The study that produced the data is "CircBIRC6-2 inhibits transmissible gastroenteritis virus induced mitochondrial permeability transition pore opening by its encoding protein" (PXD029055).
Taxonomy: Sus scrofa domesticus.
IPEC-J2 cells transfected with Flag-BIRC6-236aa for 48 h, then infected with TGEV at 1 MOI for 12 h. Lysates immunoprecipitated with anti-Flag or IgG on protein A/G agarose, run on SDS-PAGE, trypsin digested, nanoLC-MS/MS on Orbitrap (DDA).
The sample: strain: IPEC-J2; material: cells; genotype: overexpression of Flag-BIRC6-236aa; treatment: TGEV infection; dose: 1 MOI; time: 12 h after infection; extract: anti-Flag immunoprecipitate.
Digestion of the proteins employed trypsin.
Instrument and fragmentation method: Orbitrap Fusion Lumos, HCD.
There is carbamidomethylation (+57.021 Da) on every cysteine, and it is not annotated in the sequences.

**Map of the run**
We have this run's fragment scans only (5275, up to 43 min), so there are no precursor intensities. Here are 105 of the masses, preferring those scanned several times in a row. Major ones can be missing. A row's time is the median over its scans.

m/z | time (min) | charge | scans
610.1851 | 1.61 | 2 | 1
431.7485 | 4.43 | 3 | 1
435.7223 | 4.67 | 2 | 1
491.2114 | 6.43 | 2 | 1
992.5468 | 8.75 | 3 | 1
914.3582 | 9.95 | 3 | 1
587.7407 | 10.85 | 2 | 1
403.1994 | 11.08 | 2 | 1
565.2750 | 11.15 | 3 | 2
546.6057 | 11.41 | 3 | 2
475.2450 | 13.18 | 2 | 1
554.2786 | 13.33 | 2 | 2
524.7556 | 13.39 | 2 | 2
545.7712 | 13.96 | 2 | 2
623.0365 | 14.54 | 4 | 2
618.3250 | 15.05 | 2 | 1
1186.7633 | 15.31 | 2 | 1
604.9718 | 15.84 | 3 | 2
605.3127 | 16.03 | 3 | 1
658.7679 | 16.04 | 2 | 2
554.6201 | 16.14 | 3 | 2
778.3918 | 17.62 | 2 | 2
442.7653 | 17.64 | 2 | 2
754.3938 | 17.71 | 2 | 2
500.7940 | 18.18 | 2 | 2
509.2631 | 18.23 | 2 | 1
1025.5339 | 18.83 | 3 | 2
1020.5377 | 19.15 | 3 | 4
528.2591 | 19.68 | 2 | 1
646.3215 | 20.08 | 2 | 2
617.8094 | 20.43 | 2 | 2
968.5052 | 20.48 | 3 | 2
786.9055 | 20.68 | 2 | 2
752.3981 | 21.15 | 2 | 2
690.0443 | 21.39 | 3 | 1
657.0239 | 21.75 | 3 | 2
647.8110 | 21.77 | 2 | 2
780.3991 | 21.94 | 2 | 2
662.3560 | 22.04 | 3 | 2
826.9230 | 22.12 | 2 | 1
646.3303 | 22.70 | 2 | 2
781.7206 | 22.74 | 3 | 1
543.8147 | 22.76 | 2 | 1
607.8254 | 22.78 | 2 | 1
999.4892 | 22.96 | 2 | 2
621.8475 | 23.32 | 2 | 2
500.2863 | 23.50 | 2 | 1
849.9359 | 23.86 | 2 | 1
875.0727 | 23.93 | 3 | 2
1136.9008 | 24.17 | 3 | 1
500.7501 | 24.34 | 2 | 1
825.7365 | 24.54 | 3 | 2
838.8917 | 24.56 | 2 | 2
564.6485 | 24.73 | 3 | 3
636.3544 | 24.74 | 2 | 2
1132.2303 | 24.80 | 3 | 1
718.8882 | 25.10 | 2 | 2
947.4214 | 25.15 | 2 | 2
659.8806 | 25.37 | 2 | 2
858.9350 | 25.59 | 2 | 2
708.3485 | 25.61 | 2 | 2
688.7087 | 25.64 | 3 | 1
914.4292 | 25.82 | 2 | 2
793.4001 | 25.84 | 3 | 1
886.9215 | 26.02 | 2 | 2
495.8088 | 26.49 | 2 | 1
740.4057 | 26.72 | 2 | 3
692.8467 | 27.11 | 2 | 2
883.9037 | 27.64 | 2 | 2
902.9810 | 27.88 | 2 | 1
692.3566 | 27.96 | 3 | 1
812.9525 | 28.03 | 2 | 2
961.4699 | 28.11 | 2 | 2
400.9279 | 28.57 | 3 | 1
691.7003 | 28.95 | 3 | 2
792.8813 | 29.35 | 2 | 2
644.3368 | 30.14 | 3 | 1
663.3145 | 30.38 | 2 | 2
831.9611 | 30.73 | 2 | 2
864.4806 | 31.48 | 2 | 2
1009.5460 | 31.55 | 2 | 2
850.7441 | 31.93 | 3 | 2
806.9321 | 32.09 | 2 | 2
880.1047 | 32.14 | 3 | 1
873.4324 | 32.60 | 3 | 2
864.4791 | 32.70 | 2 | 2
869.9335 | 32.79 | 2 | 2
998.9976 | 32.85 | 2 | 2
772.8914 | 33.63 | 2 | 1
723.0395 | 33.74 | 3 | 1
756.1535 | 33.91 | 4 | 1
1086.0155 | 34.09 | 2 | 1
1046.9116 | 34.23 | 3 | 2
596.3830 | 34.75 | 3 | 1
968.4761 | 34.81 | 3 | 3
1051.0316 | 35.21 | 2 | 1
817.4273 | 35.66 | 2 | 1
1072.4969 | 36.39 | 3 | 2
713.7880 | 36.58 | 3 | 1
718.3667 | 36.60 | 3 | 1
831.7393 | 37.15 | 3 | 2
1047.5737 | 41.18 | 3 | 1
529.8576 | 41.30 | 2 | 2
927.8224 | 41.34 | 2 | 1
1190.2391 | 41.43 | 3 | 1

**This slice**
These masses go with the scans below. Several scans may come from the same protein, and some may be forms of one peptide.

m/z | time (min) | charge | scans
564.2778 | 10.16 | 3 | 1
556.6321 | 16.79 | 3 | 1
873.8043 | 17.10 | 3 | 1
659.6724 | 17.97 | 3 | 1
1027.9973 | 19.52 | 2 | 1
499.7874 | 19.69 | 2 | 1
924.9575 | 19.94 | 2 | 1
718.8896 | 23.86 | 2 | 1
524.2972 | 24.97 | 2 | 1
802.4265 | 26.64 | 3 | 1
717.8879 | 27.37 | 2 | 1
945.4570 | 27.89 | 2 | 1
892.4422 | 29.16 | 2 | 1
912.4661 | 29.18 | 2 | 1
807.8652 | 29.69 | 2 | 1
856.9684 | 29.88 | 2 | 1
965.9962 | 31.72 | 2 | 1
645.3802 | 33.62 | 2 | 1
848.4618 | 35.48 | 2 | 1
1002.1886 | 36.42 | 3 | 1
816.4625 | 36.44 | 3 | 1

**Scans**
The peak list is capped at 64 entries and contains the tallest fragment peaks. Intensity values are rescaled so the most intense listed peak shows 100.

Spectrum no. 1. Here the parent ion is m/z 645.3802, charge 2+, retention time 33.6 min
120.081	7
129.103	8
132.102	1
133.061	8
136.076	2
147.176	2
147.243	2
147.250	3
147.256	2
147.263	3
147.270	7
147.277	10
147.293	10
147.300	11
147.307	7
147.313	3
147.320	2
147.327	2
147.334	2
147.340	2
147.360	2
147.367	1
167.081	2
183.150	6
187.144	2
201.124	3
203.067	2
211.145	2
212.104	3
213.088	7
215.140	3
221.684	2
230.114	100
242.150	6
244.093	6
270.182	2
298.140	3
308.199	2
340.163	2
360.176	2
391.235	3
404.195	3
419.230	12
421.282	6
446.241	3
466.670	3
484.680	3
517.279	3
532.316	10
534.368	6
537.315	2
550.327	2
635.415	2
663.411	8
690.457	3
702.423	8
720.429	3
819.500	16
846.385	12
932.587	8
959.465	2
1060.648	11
Sequence: EPPLLLGVLQPN
Posterior probability: 99%
Peak identities:
y1	133.061
internal PL-CO	183.150
internal PL	211.145
y2-H2O	212.104
y2-NH3	213.088
y2	230.114
internal LQ	242.150
internal LGV	270.182
internal PPL	308.199
y3-H2O	340.163
b4-H2O	419.230
internal PPLL	421.282
b5-H2O	532.316
internal PPLLL	534.368
b5	550.327
a6	635.415
b6	663.411
b7-H2O	702.423
b7	720.429
b8	819.500
b9	932.587
b10	1060.648

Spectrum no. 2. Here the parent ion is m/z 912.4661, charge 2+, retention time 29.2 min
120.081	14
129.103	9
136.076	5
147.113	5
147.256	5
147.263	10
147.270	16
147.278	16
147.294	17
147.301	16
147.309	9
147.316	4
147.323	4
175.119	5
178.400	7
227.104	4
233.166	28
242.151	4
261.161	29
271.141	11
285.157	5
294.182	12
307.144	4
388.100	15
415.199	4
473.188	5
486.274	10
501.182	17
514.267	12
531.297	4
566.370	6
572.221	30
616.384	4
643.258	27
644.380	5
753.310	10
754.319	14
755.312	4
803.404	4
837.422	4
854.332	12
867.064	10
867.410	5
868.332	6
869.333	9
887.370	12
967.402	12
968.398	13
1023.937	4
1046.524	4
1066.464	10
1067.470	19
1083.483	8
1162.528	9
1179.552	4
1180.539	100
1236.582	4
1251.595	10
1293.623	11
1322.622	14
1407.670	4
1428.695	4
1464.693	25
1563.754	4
Sequence: LFVGNLPTDITEDDFK
Posterior probability: 99%
Peak identities:
immonium F	120.081
y1-H2O	129.103
y1	147.113
a2	233.166
b2	261.161
internal VGN	271.141
internal GNL	285.157
y2	294.182
b5-NH3	514.267
b5	531.297
a6	616.384
b6	644.380
y7	867.410
y9-NH3	1066.464
y9	1083.483
y10-H2O	1162.528
y10	1180.539
y11	1293.623
y12	1407.670
y13	1464.693
y14	1563.754

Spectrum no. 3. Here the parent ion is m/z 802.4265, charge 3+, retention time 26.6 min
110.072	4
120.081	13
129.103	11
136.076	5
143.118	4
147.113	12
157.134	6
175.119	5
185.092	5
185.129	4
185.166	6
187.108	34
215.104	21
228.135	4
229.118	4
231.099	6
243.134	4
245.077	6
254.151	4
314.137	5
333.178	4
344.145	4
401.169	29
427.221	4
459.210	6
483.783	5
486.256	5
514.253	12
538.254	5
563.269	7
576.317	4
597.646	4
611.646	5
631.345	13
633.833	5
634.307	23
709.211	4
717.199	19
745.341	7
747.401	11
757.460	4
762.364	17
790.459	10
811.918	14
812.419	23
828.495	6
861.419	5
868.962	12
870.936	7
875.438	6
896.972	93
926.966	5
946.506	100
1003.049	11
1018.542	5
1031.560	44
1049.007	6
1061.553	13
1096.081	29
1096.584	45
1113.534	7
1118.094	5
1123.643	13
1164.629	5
Sequence: DVEGIVGLEQVSSLGEGPPGGRPR
Posterior probability: 90%
Peak identities:
y1	175.119
a2	187.108
b2	215.104
internal QV	228.135
internal VE	229.118
internal LE	243.134
b3	344.145
b4	401.169
a5	486.256
b5	514.253
y13(2+)	633.833
y15(2+)	747.401
y16(2+)	811.918
y16(2+)+i	812.419
y18(2+)	896.972
y19(2+)	946.506
y20(2+)	1003.049
y21(2+)	1031.560
y22(2+)	1096.081
y22(2+)+i	1096.584

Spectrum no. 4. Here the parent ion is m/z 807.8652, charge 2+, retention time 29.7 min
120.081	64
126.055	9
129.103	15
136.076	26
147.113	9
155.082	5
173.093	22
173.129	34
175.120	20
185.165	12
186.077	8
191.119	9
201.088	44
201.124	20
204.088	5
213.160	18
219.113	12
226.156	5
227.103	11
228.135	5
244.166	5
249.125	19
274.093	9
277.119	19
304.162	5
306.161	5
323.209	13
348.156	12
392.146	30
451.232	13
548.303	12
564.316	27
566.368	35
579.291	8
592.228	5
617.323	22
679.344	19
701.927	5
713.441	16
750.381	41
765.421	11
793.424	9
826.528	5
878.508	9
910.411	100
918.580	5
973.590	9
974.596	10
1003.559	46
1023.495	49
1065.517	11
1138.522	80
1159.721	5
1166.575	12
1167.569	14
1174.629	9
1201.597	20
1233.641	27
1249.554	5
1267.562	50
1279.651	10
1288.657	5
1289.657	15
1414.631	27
Sequence: AEFEDLCADLFER
Posterior probability: 99%
Peak identities:
immonium F	120.081
a2	173.093
y1	175.120
b2	201.088
internal EF-CO	249.125
internal EF	277.119
y2	304.162
b3	348.156
internal FED	392.146
y3	451.232
y4	564.316
b5	592.228
y5	679.344
y6	750.381
y7	910.411
y8	1023.495
y9	1138.522
y10-H2O	1249.554
y10	1267.562
y11	1414.631

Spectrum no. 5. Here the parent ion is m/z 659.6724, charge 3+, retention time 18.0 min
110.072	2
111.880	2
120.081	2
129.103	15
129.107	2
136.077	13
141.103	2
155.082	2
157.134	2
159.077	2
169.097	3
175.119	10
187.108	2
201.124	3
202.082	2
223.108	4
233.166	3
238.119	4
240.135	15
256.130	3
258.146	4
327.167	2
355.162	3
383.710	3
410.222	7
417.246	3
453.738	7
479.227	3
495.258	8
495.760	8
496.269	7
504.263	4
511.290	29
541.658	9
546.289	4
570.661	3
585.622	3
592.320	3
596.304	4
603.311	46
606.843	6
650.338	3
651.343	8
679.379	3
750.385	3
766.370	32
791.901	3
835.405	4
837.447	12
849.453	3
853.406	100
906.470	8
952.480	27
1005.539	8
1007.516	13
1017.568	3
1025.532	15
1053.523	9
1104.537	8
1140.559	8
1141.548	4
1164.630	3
Sequence: KEPGVPASASTVSYGELER
Posterior probability: 99%
Peak identities:
immonium Y	136.077
internal PG	155.082
internal AS	159.077
b3-H2O(2+)	169.097
y1	175.119
internal VS	187.108
internal TV	201.124
internal PAS-H2O	238.119
b2-H2O	240.135
internal PAS	256.130
b2	258.146
internal PASA	327.167
b8(2+)	383.710
b9-H2O(2+)	410.222
y3	417.246
b10-H2O(2+)	453.738
b11-H2O(2+)	504.263
b5	511.290
y4	546.289
y5	603.311
b7	679.379
y6	766.370
b9	837.447
y7	853.406
b10-H2O	906.470
y8	952.480
b11-H2O	1007.516
b11	1025.532
y9	1053.523
y10	1140.559

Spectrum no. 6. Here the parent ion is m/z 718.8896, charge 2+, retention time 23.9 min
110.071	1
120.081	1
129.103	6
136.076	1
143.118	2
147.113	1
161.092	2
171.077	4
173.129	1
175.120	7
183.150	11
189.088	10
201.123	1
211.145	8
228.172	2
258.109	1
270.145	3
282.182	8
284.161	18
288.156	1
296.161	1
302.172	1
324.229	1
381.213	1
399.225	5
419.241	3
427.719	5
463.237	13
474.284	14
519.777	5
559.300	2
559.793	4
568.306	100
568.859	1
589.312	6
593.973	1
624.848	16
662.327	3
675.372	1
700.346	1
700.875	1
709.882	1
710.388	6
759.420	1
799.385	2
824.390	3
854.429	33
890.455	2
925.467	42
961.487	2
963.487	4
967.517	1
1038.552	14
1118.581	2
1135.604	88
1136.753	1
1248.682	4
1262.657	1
Sequence: TSIPIKAICDYR
Posterior probability: 40%
Next best: TSLPIKAICDYR (confidence 40%); TSIPIAKICDYR (confidence 10%)
Peak identities (best match):
immonium Y	136.076
a2	161.092
b2-H2O	171.077
internal SI-CO	173.129
y1	175.120
internal IP-CO	183.150
b2	189.088
internal SI	201.123
internal IP	211.145
b3-H2O	284.161
b3	302.172
internal IPI	324.229
b4-H2O	381.213
b4	399.225
y7(2+)	463.237
y8(2+)	519.777
y9-H2O(2+)	559.300
y9-NH3(2+)	559.793
y9(2+)	568.306
y10(2+)	624.848
p-H2O(2+)	709.882
y7	925.467
y8	1038.552
y9-NH3	1118.581
y9	1135.604
y10	1248.682
b11	1262.657

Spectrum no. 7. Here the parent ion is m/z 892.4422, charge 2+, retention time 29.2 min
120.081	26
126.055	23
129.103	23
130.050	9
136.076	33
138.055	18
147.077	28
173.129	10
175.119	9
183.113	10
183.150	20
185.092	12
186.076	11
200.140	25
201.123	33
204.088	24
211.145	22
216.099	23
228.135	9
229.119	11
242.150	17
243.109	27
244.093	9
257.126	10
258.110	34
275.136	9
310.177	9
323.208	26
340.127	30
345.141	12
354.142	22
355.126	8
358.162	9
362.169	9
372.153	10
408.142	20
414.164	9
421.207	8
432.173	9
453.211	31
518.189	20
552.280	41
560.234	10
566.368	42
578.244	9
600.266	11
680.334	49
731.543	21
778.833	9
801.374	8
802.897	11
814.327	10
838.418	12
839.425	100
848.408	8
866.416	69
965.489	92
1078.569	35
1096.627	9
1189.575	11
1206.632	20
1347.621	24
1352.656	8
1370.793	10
Sequence: SHDIVQWVLQTDSQQ
Posterior probability: 99%
Peak identities:
y1-NH3	130.050
y1	147.077
y2-H2O	257.126
y2-NH3	258.110
y2	275.136
b3	340.127
y3-NH3	345.141
y3	362.169
internal QTDS	432.173
b4	453.211
b5	552.280
y5-H2O	560.234
y5	578.244
b6	680.334
y7-H2O	801.374
a7	838.418
b7-H2O	848.408
b7	866.416
b8	965.489
b9	1078.569
b10	1206.632

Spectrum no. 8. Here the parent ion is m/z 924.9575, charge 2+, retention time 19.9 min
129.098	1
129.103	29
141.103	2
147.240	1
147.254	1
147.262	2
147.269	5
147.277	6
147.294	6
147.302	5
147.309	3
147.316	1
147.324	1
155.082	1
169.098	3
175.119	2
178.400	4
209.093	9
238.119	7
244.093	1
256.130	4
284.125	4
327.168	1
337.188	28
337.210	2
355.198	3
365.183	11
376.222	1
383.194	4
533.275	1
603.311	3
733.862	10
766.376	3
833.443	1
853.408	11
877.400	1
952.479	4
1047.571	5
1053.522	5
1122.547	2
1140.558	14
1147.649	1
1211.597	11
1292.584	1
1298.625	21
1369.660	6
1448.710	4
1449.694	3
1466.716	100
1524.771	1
Against scan 5, the neutral mass is about 128.09 Da lighter. Recurring here: scan 5's y1, y5, y6, y7, y8, y9 and y10. Moved by the same mass: that scan's b5 to 383.194 (b4 here).
Sequence: EPGVPASASTVSYGELER
Posterior probability: 99%
Peak identities:
internal PA-CO	141.103
internal PG	155.082
internal PA	169.098
y1	175.119
b2-H2O	209.093
a3	256.130
b3	284.125
internal PASA	327.168
a4	355.198
b4-H2O	365.183
b4	383.194
b6-H2O	533.275
y5	603.311
y14(2+)	733.862
y6	766.376
y7	853.408
y8	952.479
y9	1053.522
y10-H2O	1122.547
y10	1140.558
y11	1211.597
y12	1298.625
y13	1369.660
y14-H2O	1448.710
y14-NH3	1449.694
y14	1466.716

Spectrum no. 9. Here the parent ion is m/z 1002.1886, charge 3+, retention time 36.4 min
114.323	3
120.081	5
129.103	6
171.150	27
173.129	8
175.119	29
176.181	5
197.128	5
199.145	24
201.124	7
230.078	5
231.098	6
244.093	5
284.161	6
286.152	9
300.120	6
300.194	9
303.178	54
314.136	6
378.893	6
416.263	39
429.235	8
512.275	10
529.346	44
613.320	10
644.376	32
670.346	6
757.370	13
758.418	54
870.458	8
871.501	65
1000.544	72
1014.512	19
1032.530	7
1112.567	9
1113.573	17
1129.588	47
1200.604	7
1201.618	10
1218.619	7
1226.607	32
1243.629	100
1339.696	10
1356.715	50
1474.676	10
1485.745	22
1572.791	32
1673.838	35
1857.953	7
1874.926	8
Sequence: VVTETTGSLSGVSITSELNEELNDLIQR
Posterior probability: 99%
Peak identities:
a2	171.150
internal VT-CO	173.129
y1	175.119
b2	199.145
internal VT	201.124
internal ND	230.078
internal TE	231.098
internal NE	244.093
y2-NH3	286.152
b3	300.194
y2	303.178
y3	416.263
b4	429.235
b5-H2O	512.275
y4	529.346
b6-H2O	613.320
y5	644.376
b7-H2O	670.346
b8-H2O	757.370
y6	758.418
b9-H2O	870.458
y7	871.501
y8	1000.544
b11-H2O	1014.512
b11	1032.530
y9-NH3	1112.567
b12-H2O	1113.573
y9	1129.588
b13-H2O	1200.604
b13-H2O+i	1201.618
b13	1218.619
y10-NH3	1226.607
y10	1243.629
y11-NH3	1339.696
y11	1356.715
y12	1485.745
y13	1572.791
y14	1673.838
b19-H2O	1857.953

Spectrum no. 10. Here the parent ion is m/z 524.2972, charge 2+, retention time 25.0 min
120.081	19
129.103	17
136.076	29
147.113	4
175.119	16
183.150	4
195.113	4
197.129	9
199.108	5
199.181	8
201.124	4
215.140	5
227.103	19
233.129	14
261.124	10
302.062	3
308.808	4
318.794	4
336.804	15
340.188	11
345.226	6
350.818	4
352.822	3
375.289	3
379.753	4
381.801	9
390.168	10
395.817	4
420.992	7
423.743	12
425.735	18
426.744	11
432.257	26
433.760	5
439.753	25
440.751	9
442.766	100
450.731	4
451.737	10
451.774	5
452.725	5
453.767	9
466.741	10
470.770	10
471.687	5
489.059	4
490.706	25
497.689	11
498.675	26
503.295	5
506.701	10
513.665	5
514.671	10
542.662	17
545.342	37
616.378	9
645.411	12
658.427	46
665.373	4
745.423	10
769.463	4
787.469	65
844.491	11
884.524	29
Sequence: YPELLSGIR
Posterior probability: 99%
Peak identities:
immonium Y	136.076
y1	175.119
internal PE-CO	199.108
internal LS	201.124
internal PE	227.103
a2	233.129
b2	261.124
internal PEL	340.188
y3	345.226
b3	390.168
y4	432.257
y8-H2O(2+)	433.760
y8(2+)	442.766
y5	545.342
y6	658.427
y7-H2O	769.463
y7	787.469
y8	884.524

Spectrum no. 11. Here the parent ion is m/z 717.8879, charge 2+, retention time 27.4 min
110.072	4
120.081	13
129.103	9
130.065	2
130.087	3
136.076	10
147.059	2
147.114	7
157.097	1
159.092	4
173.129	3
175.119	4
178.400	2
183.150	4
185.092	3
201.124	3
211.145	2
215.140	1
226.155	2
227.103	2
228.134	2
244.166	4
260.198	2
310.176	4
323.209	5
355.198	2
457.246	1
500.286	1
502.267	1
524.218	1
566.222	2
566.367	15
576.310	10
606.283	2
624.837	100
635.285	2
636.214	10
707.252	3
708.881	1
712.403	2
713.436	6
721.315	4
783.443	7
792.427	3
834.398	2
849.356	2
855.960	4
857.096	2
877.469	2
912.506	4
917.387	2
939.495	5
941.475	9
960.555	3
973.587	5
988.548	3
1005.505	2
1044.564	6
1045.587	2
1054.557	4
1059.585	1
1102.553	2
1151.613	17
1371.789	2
Sequence: VSPPIGDLQAFYK
Posterior probability: 99%
Peak identities:
immonium F	120.081
y1-H2O	129.103
y1-NH3	130.087
immonium Y	136.076
y1	147.114
internal SP-CO	157.097
internal PI-CO	183.150
internal SP	185.092
internal PI	211.145
y2	310.176
y3	457.246
y10(2+)	576.310
y11(2+)	624.837
p-H2O(2+)	708.881
y8	941.475
y9	1054.557
y10	1151.613

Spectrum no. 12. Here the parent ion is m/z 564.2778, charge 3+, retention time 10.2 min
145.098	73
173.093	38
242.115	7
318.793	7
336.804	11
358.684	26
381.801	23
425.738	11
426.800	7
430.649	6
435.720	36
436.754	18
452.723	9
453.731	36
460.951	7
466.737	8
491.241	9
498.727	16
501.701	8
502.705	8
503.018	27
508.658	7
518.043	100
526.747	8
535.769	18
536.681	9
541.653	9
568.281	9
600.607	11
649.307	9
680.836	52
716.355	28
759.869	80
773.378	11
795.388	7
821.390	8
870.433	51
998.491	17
Sequence: TASAPQHGAPGPGAADASK
Posterior probability: 99%
Peak identities:
a2	145.098
b2	173.093
b3-H2O	242.115
y8(2+)	358.684
y10(2+)	435.720
y5	491.241
y13(2+)	568.281
y15(2+)	680.836
y8	716.355
y17(2+)	759.869
y9	773.378
y18(2+)	795.388
b9	821.390
y10	870.433
y12	998.491

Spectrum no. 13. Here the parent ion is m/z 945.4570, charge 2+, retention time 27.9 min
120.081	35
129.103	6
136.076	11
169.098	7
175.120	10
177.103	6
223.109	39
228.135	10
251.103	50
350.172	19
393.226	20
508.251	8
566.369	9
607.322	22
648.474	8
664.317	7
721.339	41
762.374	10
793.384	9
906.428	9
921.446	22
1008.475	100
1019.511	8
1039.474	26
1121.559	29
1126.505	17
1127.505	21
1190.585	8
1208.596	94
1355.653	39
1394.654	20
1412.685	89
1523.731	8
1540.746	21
Sequence: SYVQGFSLSQADVDAFR
Posterior probability: 99%
Peak identities:
immonium F	120.081
immonium Y	136.076
y1	175.120
a2	223.109
internal VQ	228.135
b2	251.103
b3	350.172
y3	393.226
y4	508.251
y5	607.322
b6-H2O	664.317
y7	793.384
y8	921.446
y9	1008.475
y10	1121.559
y11-H2O	1190.585
y11	1208.596
y12	1355.653
y13	1412.685
y14-NH3	1523.731
y14	1540.746

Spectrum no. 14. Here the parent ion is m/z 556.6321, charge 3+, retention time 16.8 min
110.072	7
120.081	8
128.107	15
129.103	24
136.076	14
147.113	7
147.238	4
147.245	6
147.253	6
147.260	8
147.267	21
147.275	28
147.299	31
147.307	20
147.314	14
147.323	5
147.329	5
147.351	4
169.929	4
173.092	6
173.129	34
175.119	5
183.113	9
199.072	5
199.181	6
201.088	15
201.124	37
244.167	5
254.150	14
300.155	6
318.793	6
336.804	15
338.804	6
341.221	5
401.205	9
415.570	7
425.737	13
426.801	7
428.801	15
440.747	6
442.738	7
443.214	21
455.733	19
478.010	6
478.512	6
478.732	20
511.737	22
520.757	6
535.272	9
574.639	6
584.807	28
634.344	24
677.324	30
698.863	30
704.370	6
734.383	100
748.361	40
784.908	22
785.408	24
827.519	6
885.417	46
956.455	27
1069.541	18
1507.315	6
Sequence: VTAEVVLAHAGSSSSPR
Posterior probability: 99%
Peak identities:
immonium H	110.072
internal TA	173.092
a2	173.129
y1	175.119
b2-H2O	183.113
internal AE	201.088
b2	201.124
a3	244.167
b3-H2O	254.150
internal AEV	300.155
b4	401.205
y9(2+)	443.214
y10(2+)	478.732
y11(2+)	535.272
y12(2+)	584.807
y13(2+)	634.344
y7	677.324
b15(2+)	698.863
y15(2+)	734.383
y8	748.361
y16(2+)	784.908
y16(2+)+i	785.408
y9	885.417
y10	956.455
y11	1069.541

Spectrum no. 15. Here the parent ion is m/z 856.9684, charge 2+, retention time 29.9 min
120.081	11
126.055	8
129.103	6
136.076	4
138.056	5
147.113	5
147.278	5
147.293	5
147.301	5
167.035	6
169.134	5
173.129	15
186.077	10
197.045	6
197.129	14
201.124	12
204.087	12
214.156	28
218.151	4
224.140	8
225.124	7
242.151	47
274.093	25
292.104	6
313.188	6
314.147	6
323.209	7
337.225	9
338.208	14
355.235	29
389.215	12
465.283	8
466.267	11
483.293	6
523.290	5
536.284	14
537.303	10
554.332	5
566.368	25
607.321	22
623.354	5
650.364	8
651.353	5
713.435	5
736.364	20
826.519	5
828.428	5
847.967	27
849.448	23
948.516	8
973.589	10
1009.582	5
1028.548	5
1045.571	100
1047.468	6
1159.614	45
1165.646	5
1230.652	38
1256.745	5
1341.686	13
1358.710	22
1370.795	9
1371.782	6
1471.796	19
Sequence: QLLQANPVLEAFGNAK
Posterior probability: 90%
Peak identities:
immonium F	120.081
y1-H2O	129.103
y1	147.113
internal PV-CO	169.134
internal PV	197.129
y2-NH3	201.124
a2	214.156
y2	218.151
b2-H2O	224.140
b2-NH3	225.124
b2	242.151
internal LQA	313.188
internal QAN	314.147
b3-H2O	337.225
b3-NH3	338.208
b3	355.235
y4	389.215
b4-H2O	465.283
b4-NH3	466.267
b4	483.293
y10(2+)	523.290
y5	536.284
b5-NH3	537.303
b5	554.332
y6	607.321
b6-H2O	650.364
b6-NH3	651.353
y7	736.364
p-H2O(2+)	847.967
y8	849.448
y9	948.516
y10-NH3	1028.548
y10	1045.571
y11	1159.614
y12	1230.652
y13-NH3	1341.686
y13	1358.710
y14	1471.796

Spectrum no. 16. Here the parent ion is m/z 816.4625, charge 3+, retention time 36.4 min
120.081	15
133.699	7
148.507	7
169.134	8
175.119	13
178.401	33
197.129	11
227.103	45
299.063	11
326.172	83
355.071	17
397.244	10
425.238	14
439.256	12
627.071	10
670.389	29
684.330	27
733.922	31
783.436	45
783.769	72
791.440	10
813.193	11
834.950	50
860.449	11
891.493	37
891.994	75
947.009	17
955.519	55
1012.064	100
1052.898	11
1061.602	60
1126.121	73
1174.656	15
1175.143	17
Sequence: VPEVLQLSDALRDDILPELGVR
Posterior probability: 99%
Peak identities:
a2	169.134
y1	175.119
b2	197.129
internal PE	227.103
b3	326.172
a4	397.244
b4	425.238
internal PEVL	439.256
y6	670.389
y13(2+)	733.922
y21(3+)	783.436
y21(3+)+i	783.769
y14(2+)	791.440
y15(2+)	834.950
y16(2+)	891.493
y16(2+)+i	891.994
y17-NH3(2+)	947.009
y17(2+)	955.519
y18(2+)	1012.064
y19(2+)	1061.602
y20(2+)	1126.121
y21(2+)	1174.656

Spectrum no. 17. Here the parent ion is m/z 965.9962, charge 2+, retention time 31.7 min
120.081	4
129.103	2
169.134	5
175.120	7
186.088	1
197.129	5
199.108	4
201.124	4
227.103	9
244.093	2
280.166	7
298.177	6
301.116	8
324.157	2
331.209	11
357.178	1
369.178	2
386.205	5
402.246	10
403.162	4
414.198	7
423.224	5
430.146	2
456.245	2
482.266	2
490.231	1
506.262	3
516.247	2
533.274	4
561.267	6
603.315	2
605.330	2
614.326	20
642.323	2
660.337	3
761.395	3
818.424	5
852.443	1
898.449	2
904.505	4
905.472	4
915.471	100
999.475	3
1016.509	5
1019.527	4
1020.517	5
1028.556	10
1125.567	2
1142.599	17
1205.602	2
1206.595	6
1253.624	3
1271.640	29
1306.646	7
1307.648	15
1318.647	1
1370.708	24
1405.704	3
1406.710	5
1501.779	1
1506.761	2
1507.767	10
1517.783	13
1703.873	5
Sequence: GGADLFVENLPGFPDNIR
Posterior probability: 99%
Peak identities:
immonium F	120.081
y1	175.120
b3	186.088
internal EN	244.093
b4	301.116
internal ENL	357.178
a5	386.205
y3	402.246
b5	414.198
internal VENL	456.245
internal FVEN	490.231
y9-NH3(2+)	506.262
a6	533.274
b6	561.267
y5	614.326
b7-H2O	642.323
b7	660.337
y6	761.395
y7	818.424
y8-NH3	898.449
y8	915.471
b10-NH3	999.475
b10	1016.509
y9	1028.556
y10-NH3	1125.567
y10	1142.599
y11-H2O	1253.624
y11	1271.640
y12	1370.708
y13	1517.783

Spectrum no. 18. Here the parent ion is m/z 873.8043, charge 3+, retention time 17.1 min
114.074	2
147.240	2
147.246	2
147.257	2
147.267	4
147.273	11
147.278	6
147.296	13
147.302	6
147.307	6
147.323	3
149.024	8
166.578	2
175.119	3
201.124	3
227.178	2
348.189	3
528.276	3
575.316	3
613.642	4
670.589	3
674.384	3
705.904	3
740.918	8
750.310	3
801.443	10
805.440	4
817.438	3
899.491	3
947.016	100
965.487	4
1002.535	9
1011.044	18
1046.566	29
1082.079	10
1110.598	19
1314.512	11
Sequence: LSAQGAAQPSVEAPATPRPTATQLTR
Posterior probability: 90%
Peak identities:
y1	175.119
b2	201.124
b6	528.276
y14(2+)	740.918
y15(2+)	805.440
y18(2+)	947.016
y19-NH3(2+)	1002.535
y19(2+)	1011.044
y20(2+)	1046.566
y21(2+)	1082.079
y22(2+)	1110.598

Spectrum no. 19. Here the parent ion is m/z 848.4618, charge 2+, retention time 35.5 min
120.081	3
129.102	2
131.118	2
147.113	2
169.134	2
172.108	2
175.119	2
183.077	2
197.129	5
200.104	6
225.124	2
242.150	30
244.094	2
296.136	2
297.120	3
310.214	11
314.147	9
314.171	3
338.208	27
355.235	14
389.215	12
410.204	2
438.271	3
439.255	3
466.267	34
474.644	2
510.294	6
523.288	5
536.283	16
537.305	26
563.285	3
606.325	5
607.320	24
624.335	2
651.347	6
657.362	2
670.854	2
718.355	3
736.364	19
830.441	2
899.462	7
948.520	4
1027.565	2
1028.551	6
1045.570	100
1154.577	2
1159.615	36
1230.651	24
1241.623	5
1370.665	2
Compared with scan 15, this peptide measures about 17.01 Da lighter. The peaks in common include scan 15's y5, y6, y7, y9, y10, y10(2+), y11 and y12.
Sequence: (pyro)-QLLQANPVLEAFGNAK
Posterior probability: 99%
Peak identities:
immonium F	120.081
y1-H2O	129.102
y1	147.113
internal QA-CO	172.108
a2	197.129
internal QA	200.104
b2	225.124
internal LQ	242.150
a3	310.214
internal QAN	314.147
internal LEA	314.171
b3	338.208
internal LLQ	355.235
y4	389.215
a4	438.271
internal PVLE	439.255
b4	466.267
internal PVLEA	510.294
y10(2+)	523.288
y5	536.283
b5	537.305
y6	607.320
b6	651.347
internal PVLEAF	657.362
y13-H2O(2+)	670.854
y7-H2O	718.355
y7	736.364
b8-NH3	830.441
y9	948.520
y10-H2O	1027.565
y10-NH3	1028.551
y10	1045.570
y11	1159.615
y12	1230.651

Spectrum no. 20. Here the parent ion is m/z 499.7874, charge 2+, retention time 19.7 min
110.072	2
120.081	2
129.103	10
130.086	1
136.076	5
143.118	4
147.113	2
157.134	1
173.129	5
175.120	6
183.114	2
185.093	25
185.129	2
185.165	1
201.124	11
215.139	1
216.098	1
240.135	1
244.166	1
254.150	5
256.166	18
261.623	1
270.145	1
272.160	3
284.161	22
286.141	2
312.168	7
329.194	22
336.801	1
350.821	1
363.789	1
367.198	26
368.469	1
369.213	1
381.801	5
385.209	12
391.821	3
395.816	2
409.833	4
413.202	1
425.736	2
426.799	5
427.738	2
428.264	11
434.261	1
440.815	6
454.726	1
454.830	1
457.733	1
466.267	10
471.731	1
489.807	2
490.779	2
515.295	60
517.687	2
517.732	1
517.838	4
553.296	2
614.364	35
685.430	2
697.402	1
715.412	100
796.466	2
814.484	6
Sequence: (ac)-AAVTVSVPGR
Posterior probability: 99%
Peak identities:
internal VT-CO	173.129
y1	175.120
internal VT-H2O	183.114
b2	185.093
internal VT	201.124
internal VPG	254.150
a3	256.166
internal AVT	272.160
b3	284.161
y3-NH3	312.168
y3	329.194
b4-H2O	367.198
b4	385.209
y4	428.264
y9-H2O(2+)	434.261
b5-H2O	466.267
p-H2O(2+)	490.779
y5	515.295
b6-H2O	553.296
y6	614.364
y7-H2O	697.402
y7	715.412
y8-H2O	796.466
y8	814.484

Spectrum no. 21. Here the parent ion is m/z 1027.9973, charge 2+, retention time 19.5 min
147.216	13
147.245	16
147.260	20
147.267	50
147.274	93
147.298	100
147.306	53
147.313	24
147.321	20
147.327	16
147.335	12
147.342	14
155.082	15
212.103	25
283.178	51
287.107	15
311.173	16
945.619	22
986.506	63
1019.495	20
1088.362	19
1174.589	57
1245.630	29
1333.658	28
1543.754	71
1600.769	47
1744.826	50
Sequence: GPGVGSGPGGSATSPQVEWTAR
Posterior probability: 90%
Peak identities:
b2	155.082
b3	212.103
a4	283.178
b4	311.173
y8	986.506
p-NH3(2+)	1019.495
y10	1174.589
y11	1245.630
y15	1543.754
y16	1600.769
y18	1744.826

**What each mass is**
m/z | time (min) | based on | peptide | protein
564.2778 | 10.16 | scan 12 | TASAPQHGAPGPGAADASK | FLNA
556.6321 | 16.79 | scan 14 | VTAEVVLAHAGSSSSPR | RPN1
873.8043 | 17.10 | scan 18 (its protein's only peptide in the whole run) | LSAQGAAQPSVEAPATPRPTATQLTR | SLC25A22 (rests on one peptide)
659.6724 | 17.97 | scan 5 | KEPGVPASASTVSYGELER | MYH14
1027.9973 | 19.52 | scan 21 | GPGVGSGPGGSATSPQVEWTAR | Myosin-14 isoform 2 (A0A480TBN4)
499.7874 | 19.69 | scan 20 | (ac)-AAVTVSVPGR | Myosin-14 isoform 2 (A0A480TBN4)
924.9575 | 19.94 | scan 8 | EPGVPASASTVSYGELER | MYH14
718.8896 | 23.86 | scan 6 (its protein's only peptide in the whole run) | TSIPIKAICDYR (only a guess) | DST, if the peptide is right (rests on one peptide)
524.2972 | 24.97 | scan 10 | YPELLSGIR | AHCY
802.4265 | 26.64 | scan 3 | DVEGIVGLEQVSSLGEGPPGGRPR | MYH14
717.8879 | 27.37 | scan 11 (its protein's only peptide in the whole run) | VSPPIGDLQAFYK | RARS1 (rests on one peptide)
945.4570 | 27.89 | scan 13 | SYVQGFSLSQADVDAFR | Cysteine--tRNA ligase, cytoplasmic (A0A8D0RNZ7)
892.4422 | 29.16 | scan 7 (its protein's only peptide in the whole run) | SHDIVQWVLQTDSQQ | LRRC59 (rests on one peptide)
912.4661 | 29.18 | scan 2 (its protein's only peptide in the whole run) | LFVGNLPTDITEDDFK | PSPC1 (rests on one peptide)
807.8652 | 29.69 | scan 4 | AEFEDLCADLFER | HYOU1
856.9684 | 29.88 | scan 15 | QLLQANPVLEAFGNAK | Myosin-14 isoform 2 (A0A480TBN4)
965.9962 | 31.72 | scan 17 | GGADLFVENLPGFPDNIR | APMAP
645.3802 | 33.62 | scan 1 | EPPLLLGVLQPN | APMAP
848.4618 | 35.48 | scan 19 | (pyro)-QLLQANPVLEAFGNAK | Myosin-14 isoform 2 (A0A480TBN4)
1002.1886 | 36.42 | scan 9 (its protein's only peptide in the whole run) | VVTETTGSLSGVSITSELNEELNDLIQR | PCM1 (rests on one peptide)
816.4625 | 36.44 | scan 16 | VPEVLQLSDALRDDILPELGVR | Cysteine--tRNA ligase, cytoplasmic (A0A8D0RNZ7)

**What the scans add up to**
- Scans 1 and 17: 2 peptides of Adipocyte plasma membrane-associated protein (APMAP, A0A287A6K7). These scans cover residues 280-291 and 498-515 of its 622 residues.
- Scans 3, 5 and 8: 3 peptides of Myosin heavy chain 14 (MYH14, A0A8D2C7S6). These scans cover residues 227-245 and 649-672 of its 2007 residues.
- Scans 13 and 16: 2 peptides of Cysteine--tRNA ligase, cytoplasmic (A0A8D0RNZ7). These scans cover residues 36-52 and 690-711 of its 831 residues.
- Scans 15, 19, 20 and 21: 3 peptides of Myosin-14 isoform 2 (A0A480TBN4). These scans cover residues 2-11, 33-54 and 238-253 of its 2001 residues.